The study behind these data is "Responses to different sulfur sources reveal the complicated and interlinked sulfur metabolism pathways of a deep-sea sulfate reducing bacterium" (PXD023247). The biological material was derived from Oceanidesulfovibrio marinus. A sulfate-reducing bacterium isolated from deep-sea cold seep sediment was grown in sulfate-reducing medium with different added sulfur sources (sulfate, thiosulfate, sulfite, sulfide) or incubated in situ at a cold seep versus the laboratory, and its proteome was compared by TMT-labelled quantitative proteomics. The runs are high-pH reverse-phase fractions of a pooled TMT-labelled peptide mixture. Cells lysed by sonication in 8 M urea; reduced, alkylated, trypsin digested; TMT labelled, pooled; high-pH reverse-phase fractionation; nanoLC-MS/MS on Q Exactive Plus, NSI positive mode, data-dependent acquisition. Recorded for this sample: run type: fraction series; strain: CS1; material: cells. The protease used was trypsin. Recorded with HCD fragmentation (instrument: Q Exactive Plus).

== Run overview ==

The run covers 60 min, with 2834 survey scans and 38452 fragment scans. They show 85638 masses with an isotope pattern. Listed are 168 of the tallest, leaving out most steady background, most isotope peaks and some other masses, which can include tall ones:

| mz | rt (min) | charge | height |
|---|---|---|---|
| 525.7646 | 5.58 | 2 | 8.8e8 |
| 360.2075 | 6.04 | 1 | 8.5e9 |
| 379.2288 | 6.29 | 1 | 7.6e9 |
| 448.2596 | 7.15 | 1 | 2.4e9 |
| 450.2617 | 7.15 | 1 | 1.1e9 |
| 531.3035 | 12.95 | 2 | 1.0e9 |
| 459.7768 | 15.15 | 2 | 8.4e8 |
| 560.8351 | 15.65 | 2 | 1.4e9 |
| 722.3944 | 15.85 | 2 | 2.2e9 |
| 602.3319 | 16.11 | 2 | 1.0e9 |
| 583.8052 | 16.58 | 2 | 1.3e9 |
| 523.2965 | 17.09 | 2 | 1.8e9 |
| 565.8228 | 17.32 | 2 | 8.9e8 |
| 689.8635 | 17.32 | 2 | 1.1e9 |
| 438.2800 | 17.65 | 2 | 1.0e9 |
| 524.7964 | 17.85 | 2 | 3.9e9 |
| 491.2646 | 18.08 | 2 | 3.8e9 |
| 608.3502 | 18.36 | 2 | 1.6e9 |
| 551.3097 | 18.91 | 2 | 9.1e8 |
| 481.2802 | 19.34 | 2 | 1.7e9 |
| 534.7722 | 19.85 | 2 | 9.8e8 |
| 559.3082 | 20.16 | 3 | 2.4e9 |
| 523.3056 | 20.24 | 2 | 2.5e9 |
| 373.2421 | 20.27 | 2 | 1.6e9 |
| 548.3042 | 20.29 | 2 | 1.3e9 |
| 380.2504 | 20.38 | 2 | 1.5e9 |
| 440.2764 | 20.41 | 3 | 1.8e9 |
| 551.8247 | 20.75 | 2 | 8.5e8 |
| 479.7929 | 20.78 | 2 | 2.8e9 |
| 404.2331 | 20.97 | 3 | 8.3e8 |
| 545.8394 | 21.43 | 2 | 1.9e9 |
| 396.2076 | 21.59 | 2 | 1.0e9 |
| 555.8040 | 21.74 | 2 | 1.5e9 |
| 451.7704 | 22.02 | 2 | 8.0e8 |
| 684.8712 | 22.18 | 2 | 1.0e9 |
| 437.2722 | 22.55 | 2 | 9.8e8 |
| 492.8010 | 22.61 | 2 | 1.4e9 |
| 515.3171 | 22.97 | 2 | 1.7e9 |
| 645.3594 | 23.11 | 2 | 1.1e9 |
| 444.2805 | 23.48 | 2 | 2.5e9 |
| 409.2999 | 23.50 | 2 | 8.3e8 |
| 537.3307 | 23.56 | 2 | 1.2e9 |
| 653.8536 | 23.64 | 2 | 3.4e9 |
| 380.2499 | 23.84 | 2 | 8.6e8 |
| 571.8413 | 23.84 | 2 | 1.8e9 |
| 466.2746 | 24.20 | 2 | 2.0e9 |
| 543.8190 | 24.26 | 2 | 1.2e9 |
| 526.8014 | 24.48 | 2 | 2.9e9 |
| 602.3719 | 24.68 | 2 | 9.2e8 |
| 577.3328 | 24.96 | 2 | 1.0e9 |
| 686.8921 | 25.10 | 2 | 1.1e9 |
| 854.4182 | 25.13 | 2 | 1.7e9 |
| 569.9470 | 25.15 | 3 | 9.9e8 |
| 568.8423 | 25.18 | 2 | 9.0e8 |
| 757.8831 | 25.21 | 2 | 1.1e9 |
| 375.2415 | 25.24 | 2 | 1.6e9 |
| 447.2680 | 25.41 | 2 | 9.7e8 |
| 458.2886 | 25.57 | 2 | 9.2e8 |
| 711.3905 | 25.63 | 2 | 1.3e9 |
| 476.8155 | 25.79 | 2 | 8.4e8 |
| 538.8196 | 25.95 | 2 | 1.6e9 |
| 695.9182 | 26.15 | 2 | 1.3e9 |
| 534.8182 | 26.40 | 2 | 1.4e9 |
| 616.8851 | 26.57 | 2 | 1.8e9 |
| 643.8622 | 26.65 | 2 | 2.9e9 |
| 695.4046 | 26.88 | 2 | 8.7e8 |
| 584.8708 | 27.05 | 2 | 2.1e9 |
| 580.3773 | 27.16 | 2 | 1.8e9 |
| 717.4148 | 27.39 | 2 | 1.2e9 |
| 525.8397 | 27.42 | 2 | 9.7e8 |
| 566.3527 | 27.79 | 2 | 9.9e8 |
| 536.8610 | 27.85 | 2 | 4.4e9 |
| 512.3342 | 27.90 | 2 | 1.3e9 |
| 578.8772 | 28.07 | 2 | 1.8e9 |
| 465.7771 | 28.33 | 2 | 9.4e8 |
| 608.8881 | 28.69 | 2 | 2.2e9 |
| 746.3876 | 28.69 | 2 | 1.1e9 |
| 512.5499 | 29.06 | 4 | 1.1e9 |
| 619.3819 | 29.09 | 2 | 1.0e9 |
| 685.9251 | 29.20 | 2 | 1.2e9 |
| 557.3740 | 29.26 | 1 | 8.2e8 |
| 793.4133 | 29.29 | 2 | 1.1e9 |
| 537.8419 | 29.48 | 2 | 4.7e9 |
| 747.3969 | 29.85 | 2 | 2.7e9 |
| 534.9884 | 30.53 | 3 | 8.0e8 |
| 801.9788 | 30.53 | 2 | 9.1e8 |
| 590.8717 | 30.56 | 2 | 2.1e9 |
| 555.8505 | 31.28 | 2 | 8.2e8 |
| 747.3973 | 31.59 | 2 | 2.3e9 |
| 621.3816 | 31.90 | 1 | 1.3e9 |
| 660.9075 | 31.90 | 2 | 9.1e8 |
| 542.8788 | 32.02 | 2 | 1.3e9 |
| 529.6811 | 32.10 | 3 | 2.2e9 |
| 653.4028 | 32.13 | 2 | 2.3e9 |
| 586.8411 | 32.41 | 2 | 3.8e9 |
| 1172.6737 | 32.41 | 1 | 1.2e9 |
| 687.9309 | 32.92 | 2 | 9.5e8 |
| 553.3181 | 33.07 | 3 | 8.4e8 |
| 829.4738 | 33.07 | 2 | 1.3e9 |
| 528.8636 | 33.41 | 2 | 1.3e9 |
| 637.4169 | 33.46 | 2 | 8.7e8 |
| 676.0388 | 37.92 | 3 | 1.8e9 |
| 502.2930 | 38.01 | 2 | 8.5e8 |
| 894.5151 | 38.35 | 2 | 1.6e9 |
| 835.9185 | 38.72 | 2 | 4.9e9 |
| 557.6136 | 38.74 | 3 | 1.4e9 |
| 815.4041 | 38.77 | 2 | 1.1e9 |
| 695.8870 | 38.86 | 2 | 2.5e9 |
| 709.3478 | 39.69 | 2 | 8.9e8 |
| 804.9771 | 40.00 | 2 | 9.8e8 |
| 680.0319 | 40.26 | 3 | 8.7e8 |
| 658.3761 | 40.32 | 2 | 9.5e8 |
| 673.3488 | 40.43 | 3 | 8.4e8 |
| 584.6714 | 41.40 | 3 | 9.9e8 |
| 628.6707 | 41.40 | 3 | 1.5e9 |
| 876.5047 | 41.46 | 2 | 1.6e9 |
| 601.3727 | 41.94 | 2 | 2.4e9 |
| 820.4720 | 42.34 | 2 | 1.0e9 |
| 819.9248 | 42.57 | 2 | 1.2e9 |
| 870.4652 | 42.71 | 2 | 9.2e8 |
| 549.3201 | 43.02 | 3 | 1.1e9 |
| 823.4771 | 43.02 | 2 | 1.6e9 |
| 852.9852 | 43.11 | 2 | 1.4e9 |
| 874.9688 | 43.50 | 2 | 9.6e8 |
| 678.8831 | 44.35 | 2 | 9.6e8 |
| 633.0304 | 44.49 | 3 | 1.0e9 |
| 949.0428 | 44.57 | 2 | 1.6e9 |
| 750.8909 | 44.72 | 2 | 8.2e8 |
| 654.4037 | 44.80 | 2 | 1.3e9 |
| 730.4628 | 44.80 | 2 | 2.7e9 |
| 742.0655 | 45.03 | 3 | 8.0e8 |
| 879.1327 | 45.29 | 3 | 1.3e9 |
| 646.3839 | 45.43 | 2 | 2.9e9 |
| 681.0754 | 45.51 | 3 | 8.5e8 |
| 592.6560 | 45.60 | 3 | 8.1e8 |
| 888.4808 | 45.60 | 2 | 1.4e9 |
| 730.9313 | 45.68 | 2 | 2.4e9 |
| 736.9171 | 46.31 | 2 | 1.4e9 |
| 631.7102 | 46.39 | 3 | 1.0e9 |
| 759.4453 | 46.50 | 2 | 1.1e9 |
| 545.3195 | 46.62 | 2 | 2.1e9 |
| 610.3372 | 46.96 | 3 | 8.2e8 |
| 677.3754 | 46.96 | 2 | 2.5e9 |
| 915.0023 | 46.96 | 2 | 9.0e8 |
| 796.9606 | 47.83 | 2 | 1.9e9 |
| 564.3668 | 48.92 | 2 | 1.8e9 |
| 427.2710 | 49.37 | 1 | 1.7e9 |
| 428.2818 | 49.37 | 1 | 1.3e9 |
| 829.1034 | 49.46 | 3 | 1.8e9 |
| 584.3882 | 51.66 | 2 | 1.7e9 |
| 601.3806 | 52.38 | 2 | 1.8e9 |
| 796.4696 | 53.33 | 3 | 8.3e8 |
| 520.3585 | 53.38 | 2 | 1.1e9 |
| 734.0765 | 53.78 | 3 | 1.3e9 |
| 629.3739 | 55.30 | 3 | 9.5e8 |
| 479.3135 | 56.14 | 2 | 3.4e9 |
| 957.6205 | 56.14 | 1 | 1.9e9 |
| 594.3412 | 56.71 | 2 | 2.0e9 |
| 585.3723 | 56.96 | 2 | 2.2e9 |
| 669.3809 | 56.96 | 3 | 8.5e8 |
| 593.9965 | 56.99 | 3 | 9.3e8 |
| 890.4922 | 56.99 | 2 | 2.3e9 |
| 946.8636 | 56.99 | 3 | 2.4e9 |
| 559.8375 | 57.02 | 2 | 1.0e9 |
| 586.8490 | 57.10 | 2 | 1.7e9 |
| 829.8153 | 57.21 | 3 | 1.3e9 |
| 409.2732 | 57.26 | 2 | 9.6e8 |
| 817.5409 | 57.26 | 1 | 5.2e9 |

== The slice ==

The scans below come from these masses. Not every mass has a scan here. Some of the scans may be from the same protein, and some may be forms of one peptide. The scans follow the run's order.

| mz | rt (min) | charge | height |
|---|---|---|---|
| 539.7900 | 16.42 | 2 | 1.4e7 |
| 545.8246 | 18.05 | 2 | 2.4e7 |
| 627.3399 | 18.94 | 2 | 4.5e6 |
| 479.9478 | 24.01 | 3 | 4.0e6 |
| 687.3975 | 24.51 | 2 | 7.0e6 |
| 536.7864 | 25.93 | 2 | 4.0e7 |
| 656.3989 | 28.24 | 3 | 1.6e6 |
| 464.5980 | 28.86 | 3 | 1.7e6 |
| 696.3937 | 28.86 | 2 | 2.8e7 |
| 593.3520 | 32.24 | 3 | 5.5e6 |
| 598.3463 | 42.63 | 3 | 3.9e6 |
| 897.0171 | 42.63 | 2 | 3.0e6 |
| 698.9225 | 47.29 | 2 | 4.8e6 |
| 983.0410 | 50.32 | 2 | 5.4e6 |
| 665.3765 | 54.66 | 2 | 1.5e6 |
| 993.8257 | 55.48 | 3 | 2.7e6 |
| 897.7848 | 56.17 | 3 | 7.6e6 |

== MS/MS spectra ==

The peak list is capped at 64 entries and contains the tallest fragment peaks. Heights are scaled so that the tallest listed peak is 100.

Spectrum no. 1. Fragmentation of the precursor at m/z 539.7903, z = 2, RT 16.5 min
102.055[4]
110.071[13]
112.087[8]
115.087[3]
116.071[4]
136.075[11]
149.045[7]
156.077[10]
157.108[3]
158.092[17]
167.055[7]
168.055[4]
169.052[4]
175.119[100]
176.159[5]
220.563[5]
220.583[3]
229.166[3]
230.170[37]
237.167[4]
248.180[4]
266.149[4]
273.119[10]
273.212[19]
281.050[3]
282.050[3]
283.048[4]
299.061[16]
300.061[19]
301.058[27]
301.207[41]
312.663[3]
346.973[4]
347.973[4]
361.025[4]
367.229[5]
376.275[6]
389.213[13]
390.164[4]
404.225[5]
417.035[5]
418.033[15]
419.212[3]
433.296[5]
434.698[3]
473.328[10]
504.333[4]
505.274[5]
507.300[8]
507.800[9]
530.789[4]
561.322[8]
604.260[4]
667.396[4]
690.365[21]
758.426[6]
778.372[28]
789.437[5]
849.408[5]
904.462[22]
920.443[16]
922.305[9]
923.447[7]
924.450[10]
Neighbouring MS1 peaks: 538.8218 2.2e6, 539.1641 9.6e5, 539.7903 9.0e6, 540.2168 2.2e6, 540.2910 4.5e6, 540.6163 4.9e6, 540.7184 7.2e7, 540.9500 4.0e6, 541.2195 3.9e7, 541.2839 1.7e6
Assignments: y1 +R = 175.12, y3 +VD = 389.21, y6 +PYE = 778.37, b1 +[TMT6plex]-A = 301.21, b3 +PY = 561.32, b4 +E = 690.37, b5 +V = 789.44, b6 +D = 904.46, y1-H2O = 157.11, y1-NH3 = 158.09, y2-NH3 = 273.12, a1 = 273.21, prec-H2O++ = 530.79, internal PYE = 390.16, internal PYEVD = 604.26, E immonium = 102.06, R-NH3 immonium = 112.09, Y immonium = 136.08, intact tag = 230.17
Possible peptides:
1. [TMT6plex]-APYEVDR [high, 95%]
From: DNA polymerase III subunit alpha (dnaE, A0A6M4XA19)

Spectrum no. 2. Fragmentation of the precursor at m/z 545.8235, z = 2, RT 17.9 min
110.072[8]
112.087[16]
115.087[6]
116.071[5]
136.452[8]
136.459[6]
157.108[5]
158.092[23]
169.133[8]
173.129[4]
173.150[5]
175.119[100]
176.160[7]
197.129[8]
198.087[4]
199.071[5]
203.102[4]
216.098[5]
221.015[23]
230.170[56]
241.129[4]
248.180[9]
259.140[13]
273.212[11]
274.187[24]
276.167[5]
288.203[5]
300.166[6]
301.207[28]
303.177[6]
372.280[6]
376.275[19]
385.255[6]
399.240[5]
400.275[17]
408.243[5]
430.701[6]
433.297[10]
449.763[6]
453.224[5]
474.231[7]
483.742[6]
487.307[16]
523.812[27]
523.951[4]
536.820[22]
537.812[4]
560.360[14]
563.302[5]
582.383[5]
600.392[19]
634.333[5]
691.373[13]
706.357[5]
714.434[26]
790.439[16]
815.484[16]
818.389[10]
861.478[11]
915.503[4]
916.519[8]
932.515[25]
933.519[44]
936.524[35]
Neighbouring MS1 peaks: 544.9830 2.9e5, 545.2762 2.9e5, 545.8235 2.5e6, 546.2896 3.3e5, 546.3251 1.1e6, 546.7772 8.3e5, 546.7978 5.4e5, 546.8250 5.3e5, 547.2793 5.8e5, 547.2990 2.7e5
Assignments: y1 +R = 175.12, y2 +T = 276.17, y6 = 691.37, y7 +V = 790.44, b1 +[TMT6plex]-A = 301.21, b2 +V = 400.28, b3 +S = 487.31, b4 +L = 600.39, b5 +N = 714.43, b6 +T = 815.48, y1-H2O = 157.11, y1-NH3 = 158.09, y2-NH3 = 259.14, y4-NH3 = 474.23, b4-H2O = 582.38, a1 = 273.21, a2 = 372.28, prec-H2O++ = 536.82, internal NT-H2O = 198.09, internal TT = 203.10, internal NT = 216.10, R-NH3 immonium = 112.09, intact tag = 230.17
Possible peptides:
1. [TMT6plex]-AVSLNTTR [very high, 99%]
From: PAS domain S-box protein (E8L03_20440, A0ABX6NND6)

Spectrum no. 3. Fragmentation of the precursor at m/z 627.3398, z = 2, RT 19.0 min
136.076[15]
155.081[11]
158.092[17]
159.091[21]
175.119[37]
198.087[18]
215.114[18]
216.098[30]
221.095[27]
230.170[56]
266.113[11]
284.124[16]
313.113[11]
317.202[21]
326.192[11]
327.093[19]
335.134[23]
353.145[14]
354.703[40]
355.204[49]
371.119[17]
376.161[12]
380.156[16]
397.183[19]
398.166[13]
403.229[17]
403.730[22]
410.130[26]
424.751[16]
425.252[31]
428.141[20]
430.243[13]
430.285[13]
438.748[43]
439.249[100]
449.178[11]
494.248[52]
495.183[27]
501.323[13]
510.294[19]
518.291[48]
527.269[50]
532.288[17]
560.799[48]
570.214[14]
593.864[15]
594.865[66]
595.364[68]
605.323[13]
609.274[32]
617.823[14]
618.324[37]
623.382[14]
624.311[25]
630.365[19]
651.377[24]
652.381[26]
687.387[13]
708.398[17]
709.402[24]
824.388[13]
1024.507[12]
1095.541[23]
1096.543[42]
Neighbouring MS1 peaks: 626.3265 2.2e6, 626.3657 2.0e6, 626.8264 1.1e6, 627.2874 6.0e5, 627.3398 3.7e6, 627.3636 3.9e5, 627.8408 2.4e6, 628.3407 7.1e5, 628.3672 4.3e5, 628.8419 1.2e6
Assignments: y1 +R = 175.12, y6 = 624.31, y8 +AE = 824.39, b1 +[TMT6plex]-S = 317.20, b2 +L = 430.29, b3 +A = 501.32, b4 +E = 630.37, b5 +G = 687.39, y1-NH3 = 158.09, y2-NH3 = 215.11, Y immonium = 136.08, intact tag = 230.17
Possible peptides:
1. [TMT6plex]-SLAEGYTAGR [high, 90%]
From: FAD-dependent oxidoreductase (E8L03_11030, A0ABX6NGM8)

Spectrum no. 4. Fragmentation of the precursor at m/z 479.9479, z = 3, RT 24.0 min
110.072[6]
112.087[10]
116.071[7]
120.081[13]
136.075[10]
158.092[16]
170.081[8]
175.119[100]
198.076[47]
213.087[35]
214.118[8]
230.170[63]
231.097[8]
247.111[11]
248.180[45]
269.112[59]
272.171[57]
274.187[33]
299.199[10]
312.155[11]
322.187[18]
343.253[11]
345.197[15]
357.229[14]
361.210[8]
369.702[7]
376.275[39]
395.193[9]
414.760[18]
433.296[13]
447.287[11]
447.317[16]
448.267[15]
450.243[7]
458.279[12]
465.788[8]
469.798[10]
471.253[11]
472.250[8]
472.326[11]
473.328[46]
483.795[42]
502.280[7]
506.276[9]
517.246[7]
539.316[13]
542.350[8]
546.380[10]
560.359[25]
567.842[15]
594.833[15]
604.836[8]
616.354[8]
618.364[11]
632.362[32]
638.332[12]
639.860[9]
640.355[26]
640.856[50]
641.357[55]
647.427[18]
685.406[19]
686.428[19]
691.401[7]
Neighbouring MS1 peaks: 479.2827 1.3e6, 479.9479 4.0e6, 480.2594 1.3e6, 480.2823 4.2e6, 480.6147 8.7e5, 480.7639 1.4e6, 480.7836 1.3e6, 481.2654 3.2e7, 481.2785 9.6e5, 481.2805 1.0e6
Assignments: y1 +R = 175.12, y4 +PAE = 472.25, y7++ +TFK[TMT6plex] = 539.32, b1 +[TMT6plex]-M = 361.21, b4++ +TFK[TMT6plex] = 483.80, b6++ +PA = 567.84, b7++ +E = 632.36, y1-NH3 = 158.09, R-NH3 immonium = 112.09, F immonium = 120.08, intact tag = 230.17
Possible peptides:
1. [TMT6plex]-MTFK[TMT6plex]PAER [very low, 35%]
From: Aminopeptidase P family protein (E8L03_02305, A0ABX6NB64), if the peptide is right

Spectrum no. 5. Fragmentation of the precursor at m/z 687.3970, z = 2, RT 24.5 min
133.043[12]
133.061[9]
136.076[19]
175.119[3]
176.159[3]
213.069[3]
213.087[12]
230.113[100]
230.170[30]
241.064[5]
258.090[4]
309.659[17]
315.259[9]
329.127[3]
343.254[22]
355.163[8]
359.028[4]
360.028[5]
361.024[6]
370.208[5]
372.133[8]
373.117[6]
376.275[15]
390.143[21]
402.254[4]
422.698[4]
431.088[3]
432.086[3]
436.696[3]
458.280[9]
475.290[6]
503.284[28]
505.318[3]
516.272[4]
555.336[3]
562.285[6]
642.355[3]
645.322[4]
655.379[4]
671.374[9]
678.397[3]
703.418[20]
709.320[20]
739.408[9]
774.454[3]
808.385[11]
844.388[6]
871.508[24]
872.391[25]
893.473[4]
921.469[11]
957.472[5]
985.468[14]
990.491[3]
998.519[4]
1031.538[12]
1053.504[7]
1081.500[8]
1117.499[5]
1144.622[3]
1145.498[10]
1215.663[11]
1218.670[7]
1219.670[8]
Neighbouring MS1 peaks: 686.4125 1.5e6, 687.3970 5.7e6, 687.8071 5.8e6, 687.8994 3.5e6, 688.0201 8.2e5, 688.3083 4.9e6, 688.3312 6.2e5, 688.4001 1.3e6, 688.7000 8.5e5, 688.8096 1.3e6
Assignments: y1 +K[TMT6plex] = 376.28, y2 +E = 505.32, y4 +PT = 703.42, y5 +A = 774.45, y6 +P = 871.51, y7 +C[Carbamidomethyl] = 1031.54, y7++ = 516.27, b1 +[TMT6plex]-L = 343.25, b2 +C[Carbamidomethyl] = 503.28, b4 +PA = 671.37, b7 +PTE = 998.52, a1 = 315.26, a2 = 475.29, internal C[Carbamidomethyl]PA = 329.13, C(cam) immonium = 133.04, intact tag = 230.17
Possible peptides:
1. [TMT6plex]-LC[Carbamidomethyl]PAPTEK[TMT6plex] [very high, 99%]
From: Rrf2 family transcriptional regulator (DQK91_07405, A0A6P1ZJP3)

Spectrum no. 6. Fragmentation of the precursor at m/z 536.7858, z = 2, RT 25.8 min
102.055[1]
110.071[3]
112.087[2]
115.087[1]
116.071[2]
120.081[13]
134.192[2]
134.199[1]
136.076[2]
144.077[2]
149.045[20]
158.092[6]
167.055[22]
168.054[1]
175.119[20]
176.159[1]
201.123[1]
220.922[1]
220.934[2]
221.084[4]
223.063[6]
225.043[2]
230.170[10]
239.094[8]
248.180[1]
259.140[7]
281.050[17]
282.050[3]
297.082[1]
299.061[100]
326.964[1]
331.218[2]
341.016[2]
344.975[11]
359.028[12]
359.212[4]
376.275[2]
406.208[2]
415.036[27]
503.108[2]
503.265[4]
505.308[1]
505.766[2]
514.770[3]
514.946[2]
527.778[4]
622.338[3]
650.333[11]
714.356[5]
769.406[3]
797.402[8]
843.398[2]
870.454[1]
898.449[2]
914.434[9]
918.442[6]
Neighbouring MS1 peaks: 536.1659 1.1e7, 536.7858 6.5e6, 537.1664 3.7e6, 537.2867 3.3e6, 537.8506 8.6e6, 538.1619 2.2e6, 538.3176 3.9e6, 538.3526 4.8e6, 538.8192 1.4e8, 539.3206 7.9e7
Assignments: y1 +R = 175.12, y6 = 714.36, b1 +[TMT6plex]-E = 359.21, b3 +GS = 503.27, b4 +F = 650.33, b5 +F = 797.40, b6 +T = 898.45, y1-NH3 = 158.09, y2-NH3 = 259.14, y3-NH3 = 406.21, a1 = 331.22, a4 = 622.34, a5 = 769.41, a6 = 870.45, prec-H2O++ = 527.78, E immonium = 102.06, R-NH3 immonium = 112.09, F immonium = 120.08, intact tag = 230.17
Possible peptides:
1. [TMT6plex]-EGSFFTR [very high, 99%]
From: Methyltransferase domain-containing protein (E8L03_00625, A0ABX6ND65)

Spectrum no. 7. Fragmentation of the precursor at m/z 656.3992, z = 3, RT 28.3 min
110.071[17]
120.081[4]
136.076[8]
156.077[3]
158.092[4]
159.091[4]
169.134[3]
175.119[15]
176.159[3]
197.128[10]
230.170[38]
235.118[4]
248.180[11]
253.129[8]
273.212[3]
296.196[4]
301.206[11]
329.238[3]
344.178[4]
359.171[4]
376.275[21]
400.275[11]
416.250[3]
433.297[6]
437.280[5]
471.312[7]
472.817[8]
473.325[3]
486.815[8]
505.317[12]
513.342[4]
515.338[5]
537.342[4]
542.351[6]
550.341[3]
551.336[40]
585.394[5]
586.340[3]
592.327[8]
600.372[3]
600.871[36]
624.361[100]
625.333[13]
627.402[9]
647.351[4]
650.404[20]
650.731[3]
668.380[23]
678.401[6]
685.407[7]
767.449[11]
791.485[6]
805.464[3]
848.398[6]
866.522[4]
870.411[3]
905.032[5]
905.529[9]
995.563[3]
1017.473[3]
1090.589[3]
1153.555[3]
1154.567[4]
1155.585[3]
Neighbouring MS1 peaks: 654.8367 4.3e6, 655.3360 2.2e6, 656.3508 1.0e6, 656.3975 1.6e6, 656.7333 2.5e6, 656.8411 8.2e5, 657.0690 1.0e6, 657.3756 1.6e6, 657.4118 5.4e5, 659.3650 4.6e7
Assignments: y1 +K[TMT6plex] = 376.28, y2 +E = 505.32, y3 +Y = 668.38, y4 +V = 767.45, y5 +V = 866.52, y6 +E = 995.56, b5++ = 437.28, b6++ +V = 486.82, b7++ +E = 551.34, b8++ +V = 600.87, b9++ +V = 650.40, Y immonium = 136.08, intact tag = 230.17
Possible peptides:
1. [TMT6plex]-K[TMT6plex]TAGGVEVVYEK[TMT6plex] [very high, 99%]
From: FAD-dependent oxidoreductase (E8L03_11030, A0ABX6NGM8)

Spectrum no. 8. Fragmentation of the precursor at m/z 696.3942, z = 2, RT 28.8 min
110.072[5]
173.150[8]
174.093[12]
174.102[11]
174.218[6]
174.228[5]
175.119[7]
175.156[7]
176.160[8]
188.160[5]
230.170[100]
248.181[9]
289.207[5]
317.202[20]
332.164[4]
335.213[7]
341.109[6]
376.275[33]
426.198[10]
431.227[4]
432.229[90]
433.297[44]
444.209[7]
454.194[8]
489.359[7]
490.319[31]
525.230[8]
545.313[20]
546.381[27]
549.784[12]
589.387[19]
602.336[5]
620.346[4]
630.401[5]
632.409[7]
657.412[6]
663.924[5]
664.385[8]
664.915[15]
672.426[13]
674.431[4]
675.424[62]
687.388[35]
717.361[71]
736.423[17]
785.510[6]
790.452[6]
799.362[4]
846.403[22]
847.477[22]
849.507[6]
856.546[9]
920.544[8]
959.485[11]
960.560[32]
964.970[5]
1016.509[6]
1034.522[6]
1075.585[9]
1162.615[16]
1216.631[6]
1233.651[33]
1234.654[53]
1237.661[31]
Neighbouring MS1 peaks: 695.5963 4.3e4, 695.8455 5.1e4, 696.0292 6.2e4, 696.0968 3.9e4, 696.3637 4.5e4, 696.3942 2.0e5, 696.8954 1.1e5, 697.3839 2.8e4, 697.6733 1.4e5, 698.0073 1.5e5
Assignments: y1 +K[TMT6plex] = 376.28, y2 +G = 433.30, y3 +L = 546.38, y4 +E = 675.42, y5 +D = 790.45, y6 +G = 847.48, y7 +L = 960.56, y8 +D = 1075.59, b1 +[TMT6plex]-S = 317.20, b2 +D = 432.23, b3 +L = 545.31, b4 +G = 602.34, b5 +D = 717.36, b6 +E = 846.40, b7 +L = 959.49, b8 +G = 1016.51, y4-H2O = 657.41, a1 = 289.21, prec-H2O++ = 687.39, intact tag = 230.17
Possible peptides:
1. [TMT6plex]-SDLGDELGK[TMT6plex] [very high, 99%]
From: PAS domain S-box protein (E8L03_20440, A0ABX6NND6)

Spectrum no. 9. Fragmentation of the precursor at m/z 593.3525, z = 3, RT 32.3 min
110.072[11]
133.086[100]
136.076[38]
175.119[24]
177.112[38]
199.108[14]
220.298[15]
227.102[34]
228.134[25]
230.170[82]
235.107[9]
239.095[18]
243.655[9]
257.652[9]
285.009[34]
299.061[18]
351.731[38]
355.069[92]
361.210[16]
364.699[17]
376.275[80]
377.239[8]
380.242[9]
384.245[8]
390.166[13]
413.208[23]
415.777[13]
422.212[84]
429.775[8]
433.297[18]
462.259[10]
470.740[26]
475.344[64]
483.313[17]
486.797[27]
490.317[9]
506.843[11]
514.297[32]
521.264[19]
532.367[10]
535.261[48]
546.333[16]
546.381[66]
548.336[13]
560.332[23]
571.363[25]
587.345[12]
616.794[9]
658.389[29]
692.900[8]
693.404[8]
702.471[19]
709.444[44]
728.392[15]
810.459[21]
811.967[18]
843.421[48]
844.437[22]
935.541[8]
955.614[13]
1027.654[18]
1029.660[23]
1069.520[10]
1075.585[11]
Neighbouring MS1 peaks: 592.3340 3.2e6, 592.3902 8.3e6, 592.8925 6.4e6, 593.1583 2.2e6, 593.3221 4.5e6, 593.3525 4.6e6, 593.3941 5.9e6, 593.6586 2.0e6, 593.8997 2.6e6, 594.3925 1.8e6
Assignments: y1 +R = 175.12, y6 = 658.39, y10 = 1075.59, b2++ +[TMT6plex]-K[TMT6plex]D = 351.73, b3++ +G = 380.24, b4++ +V = 429.78, b5++ +N = 486.80, b6++ +F = 560.33, b9-H2O++ = 692.90, prec-NH3+++ = 587.35, intact tag = 230.17, b9-H2O++ isotope = 693.40
Possible peptides:
1. [TMT6plex]-K[TMT6plex]DGVNFPVSVTR selected as M+1 [high, 85%]
From: PAS domain S-box protein (E8L03_20440, A0ABX6NND6)

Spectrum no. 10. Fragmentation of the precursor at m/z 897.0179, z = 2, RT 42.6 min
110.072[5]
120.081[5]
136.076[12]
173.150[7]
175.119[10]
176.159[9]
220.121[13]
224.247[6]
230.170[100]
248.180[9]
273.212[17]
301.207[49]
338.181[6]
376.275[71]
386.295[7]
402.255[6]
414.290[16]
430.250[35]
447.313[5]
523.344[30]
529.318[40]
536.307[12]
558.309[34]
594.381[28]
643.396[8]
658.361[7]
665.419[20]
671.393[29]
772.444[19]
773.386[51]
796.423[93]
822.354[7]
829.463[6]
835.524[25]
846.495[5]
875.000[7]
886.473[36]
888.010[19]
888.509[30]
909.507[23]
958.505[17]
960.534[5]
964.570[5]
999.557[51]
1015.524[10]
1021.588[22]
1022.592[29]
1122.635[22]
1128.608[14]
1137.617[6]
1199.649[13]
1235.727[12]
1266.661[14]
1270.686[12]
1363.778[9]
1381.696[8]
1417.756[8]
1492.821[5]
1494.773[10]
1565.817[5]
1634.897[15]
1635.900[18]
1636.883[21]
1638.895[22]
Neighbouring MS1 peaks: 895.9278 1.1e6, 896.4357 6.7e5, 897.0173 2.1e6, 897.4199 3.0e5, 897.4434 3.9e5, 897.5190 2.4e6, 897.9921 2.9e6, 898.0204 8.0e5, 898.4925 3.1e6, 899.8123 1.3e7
Assignments: y1 +K[TMT6plex] = 376.28, y2 +F = 523.34, y3 +A = 594.38, y4 +A = 665.42, y6 +GL = 835.52, y7 +E = 964.57, y8 +G = 1021.59, y9 +T = 1122.64, y10 +L = 1235.73, y11 +Q = 1363.78, y12 +E = 1492.82, b1 +[TMT6plex]-A = 301.21, b2 +E = 430.25, b3 +Q = 558.31, b4 +L = 671.39, b5 +T = 772.44, b6 +G = 829.46, b7 +E = 958.51, b8 +G = 1015.52, b9 +L = 1128.61, b10 +A = 1199.65, b11 +A = 1270.69, b12 +F = 1417.76, a1 = 273.21, a2 = 402.26, a4 = 643.40, prec-H2O++ = 888.01, prec-NH3++ = 888.51, F immonium = 120.08, intact tag = 230.17
Possible peptides:
1. [TMT6plex]-AEQLTGEGLAAFK[TMT6plex] [very high, 99%]
From: DNA polymerase III subunit alpha (dnaE, A0A6M4XA19)
Probably mixed in: [TMT6plex]-AIDEDILPYC[Carbamidomethyl]K[TMT6plex], charge 2, m/z 897.99; its peaks: b2 = 414.29, b3 = 529.32, y2 = 536.31, b4 = 658.36, b5 = 773.39, y4 = 796.42, b6 = 886.47, y5 = 909.51, b7 = 999.56, y6 = 1022.59, y7 = 1137.62, y8 = 1266.66, y9 = 1381.70, y10 = 1494.77

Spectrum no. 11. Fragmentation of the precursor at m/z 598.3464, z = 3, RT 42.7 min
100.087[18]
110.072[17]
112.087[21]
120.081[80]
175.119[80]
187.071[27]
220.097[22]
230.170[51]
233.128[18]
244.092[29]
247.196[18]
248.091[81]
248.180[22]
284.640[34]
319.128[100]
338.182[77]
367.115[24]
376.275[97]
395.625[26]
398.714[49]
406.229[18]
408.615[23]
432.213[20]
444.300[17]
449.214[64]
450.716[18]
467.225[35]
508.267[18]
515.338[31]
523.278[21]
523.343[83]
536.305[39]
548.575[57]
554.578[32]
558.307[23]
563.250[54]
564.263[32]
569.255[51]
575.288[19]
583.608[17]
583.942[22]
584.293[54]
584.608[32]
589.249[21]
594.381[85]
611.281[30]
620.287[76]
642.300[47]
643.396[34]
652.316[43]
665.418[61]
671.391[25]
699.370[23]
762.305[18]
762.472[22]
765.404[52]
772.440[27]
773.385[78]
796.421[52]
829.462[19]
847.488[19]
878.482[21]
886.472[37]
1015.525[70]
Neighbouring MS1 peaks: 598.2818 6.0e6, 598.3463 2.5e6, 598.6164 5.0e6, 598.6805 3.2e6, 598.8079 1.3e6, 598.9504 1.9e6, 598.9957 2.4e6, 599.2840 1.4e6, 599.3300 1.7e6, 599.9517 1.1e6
Same neutral mass as scan 10, at another charge and at about the same time. Shared peaks include that scan's b4, b5, b6, b8, y1, y2, y3 and y4.
Assignments: y1 +K[TMT6plex] = 376.28, y2 +F = 523.34, y3 +A = 594.38, y4 +A = 665.42, b3 +[TMT6plex]-AEQ = 558.31, b4 +L = 671.39, b5 +T = 772.44, b6 +G = 829.46, b8 +EG = 1015.53, a4 = 643.40, internal GEG = 244.09, F immonium = 120.08, intact tag = 230.17
Possible peptides:
1. [TMT6plex]-AEQLTGEGLAAFK[TMT6plex] [very high, 99%]
From: DNA polymerase III subunit alpha (dnaE, A0A6M4XA19)

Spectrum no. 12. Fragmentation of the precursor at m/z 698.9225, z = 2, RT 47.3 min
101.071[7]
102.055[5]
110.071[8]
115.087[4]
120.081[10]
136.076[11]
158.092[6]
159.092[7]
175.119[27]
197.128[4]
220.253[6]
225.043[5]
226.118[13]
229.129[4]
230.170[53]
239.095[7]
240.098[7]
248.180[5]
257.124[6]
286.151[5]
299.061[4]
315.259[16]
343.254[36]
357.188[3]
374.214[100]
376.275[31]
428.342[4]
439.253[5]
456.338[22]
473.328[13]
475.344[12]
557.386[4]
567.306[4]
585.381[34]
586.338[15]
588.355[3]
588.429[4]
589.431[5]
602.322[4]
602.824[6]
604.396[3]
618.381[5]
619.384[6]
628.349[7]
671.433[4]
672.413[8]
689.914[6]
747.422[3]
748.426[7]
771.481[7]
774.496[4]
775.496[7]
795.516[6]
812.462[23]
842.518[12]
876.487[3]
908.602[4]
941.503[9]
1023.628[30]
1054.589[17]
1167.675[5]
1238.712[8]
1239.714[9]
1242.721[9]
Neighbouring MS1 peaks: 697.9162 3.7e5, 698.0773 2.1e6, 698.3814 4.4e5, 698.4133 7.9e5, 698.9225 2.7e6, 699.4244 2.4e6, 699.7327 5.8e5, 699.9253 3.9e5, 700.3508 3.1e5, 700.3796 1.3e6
Assignments: y1 +R = 175.12, y4 +AGA = 374.21, y9 = 941.50, y10 +L = 1054.59, b1 +[TMT6plex]-I = 343.25, b2 +L = 456.34, b7 = 1023.63, y1-NH3 = 158.09, y2-NH3 = 229.13, y3-NH3 = 286.15, y4-NH3 = 357.19, a1 = 315.26, a2 = 428.34, prec-H2O++ = 689.91, internal PV = 197.13, H immonium = 110.07, intact tag = 230.17
Possible peptides:
1. [TMT6plex]-ILHHPPVAGAR [very low, 30%]
From: Uncharacterized protein (DQK91_19715, A0A6P1ZCC5), if the peptide is right

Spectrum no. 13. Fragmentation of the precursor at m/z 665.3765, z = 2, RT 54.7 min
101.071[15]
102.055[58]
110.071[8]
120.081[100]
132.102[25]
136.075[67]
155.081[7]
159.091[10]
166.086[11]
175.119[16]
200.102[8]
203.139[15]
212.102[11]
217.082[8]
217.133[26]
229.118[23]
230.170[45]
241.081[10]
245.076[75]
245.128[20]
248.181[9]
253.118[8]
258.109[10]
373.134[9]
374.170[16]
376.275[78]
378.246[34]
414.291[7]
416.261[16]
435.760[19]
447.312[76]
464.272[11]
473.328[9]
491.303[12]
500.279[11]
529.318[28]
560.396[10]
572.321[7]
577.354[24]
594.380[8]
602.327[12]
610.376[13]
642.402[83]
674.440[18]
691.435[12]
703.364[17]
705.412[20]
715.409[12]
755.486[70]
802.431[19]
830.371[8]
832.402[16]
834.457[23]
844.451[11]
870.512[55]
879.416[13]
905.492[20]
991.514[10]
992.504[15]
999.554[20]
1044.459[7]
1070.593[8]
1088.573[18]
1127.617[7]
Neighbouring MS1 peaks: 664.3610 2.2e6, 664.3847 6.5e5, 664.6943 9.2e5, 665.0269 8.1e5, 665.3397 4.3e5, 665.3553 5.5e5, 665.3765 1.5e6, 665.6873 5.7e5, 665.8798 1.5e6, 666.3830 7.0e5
Assignments: none
Possible peptides: no peptide assigned

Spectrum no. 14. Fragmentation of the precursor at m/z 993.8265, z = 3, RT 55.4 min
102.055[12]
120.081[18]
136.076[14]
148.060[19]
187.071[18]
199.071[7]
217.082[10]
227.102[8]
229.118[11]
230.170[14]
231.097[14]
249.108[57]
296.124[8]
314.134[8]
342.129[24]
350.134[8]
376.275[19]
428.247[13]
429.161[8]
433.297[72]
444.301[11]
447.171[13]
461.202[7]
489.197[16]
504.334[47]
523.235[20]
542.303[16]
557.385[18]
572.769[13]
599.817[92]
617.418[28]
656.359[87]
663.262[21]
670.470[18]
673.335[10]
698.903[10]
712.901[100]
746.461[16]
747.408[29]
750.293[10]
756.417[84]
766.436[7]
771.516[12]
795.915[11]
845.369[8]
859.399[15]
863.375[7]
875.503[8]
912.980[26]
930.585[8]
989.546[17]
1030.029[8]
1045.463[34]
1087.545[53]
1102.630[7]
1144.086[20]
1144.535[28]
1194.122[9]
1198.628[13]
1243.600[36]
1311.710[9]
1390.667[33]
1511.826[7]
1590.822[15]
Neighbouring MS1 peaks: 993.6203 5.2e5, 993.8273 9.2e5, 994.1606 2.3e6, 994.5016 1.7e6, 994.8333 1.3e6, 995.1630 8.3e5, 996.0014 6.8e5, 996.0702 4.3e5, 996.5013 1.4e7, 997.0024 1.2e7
Assignments: y1 +E = 148.06, y2 +T = 249.11, b6++ = 428.25, b8++ +LD = 542.30, b9 +D = 1198.63, b9++ = 599.82, b10 +L = 1311.71, b10++ = 656.36, b11++ +L = 712.90, b12 +S = 1511.83, b12++ = 756.42, b15++ +PSE = 912.98, b17++ +YA = 1030.03, b18++ +D = 1087.55, b19++ +L = 1144.09, y2-H2O = 231.10, y4-H2O = 447.17, b12-H2O++ = 747.41, internal AD = 187.07, internal SE-H2O = 199.07, internal SE = 217.08, internal DL = 229.12, internal PSE-H2O = 296.12, internal PSE = 314.13, internal YAD = 350.13, internal PSEYAD = 663.26, E immonium = 102.06, Y immonium = 136.08, intact tag = 230.17
Possible peptides:
1. [TMT6plex]-IRPSGDLDDLLSPSEYADLVESETE [very high, 99%]
From: Glycine cleavage system H protein (gcvH, A0A6P1ZEY3)

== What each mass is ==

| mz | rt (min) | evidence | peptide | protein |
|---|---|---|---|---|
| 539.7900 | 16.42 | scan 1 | [TMT6plex]-APYEVDR | dnaE |
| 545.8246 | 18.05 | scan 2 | [TMT6plex]-AVSLNTTR | PAS domain S-box protein (A0ABX6NND6) |
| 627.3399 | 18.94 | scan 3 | [TMT6plex]-SLAEGYTAGR | FAD-dependent oxidoreductase (A0ABX6NGM8) |
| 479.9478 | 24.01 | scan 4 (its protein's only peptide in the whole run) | [TMT6plex]-MTFK[TMT6plex]PAER (only a guess) | Aminopeptidase P family protein (A0ABX6NB64), if the peptide is right (rests on one peptide) |
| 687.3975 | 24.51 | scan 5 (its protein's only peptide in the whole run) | [TMT6plex]-LC[Carbamidomethyl]PAPTEK[TMT6plex] | Rrf2 family transcriptional regulator (A0A6P1ZJP3) (rests on one peptide) |
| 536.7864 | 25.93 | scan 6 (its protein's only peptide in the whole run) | [TMT6plex]-EGSFFTR | Methyltransferase domain-containing protein (A0ABX6ND65) (rests on one peptide) |
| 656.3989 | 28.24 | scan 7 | [TMT6plex]-K[TMT6plex]TAGGVEVVYEK[TMT6plex] | FAD-dependent oxidoreductase (A0ABX6NGM8) |
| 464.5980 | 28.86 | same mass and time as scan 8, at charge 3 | [TMT6plex]-SDLGDELGK[TMT6plex] | PAS domain S-box protein (A0ABX6NND6) |
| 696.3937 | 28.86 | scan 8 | [TMT6plex]-SDLGDELGK[TMT6plex] | PAS domain S-box protein (A0ABX6NND6) |
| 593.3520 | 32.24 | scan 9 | [TMT6plex]-K[TMT6plex]DGVNFPVSVTR selected as M+1 | PAS domain S-box protein (A0ABX6NND6) |
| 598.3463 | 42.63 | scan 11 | [TMT6plex]-AEQLTGEGLAAFK[TMT6plex] | dnaE |
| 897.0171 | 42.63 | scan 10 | [TMT6plex]-AEQLTGEGLAAFK[TMT6plex] | dnaE |
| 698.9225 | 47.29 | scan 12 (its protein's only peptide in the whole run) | [TMT6plex]-ILHHPPVAGAR (only a guess) | Uncharacterized protein (A0A6P1ZCC5), if the peptide is right (rests on one peptide) |
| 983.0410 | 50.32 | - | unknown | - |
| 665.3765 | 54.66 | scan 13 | unknown | - |
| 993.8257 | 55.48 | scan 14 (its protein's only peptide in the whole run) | [TMT6plex]-IRPSGDLDDLLSPSEYADLVESETE | gcvH (rests on one peptide) |
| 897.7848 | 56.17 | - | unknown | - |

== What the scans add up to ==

- Scans 1, 10 and 11: 2 peptides of DNA polymerase III subunit alpha (dnaE, A0A6M4XA19). These scans cover residues 312-318 and 1090-1102 of its 1175 residues.
- Scans 2, 8 and 9: 3 peptides of PAS domain S-box protein (E8L03_20440, A0ABX6NND6). These scans cover residues 120-127 and 207-227 of its 470 residues.
- Scans 3 and 7: 2 peptides of FAD-dependent oxidoreductase (E8L03_11030, A0ABX6NGM8). These scans cover residues 241-252 and 384-393 of its 489 residues.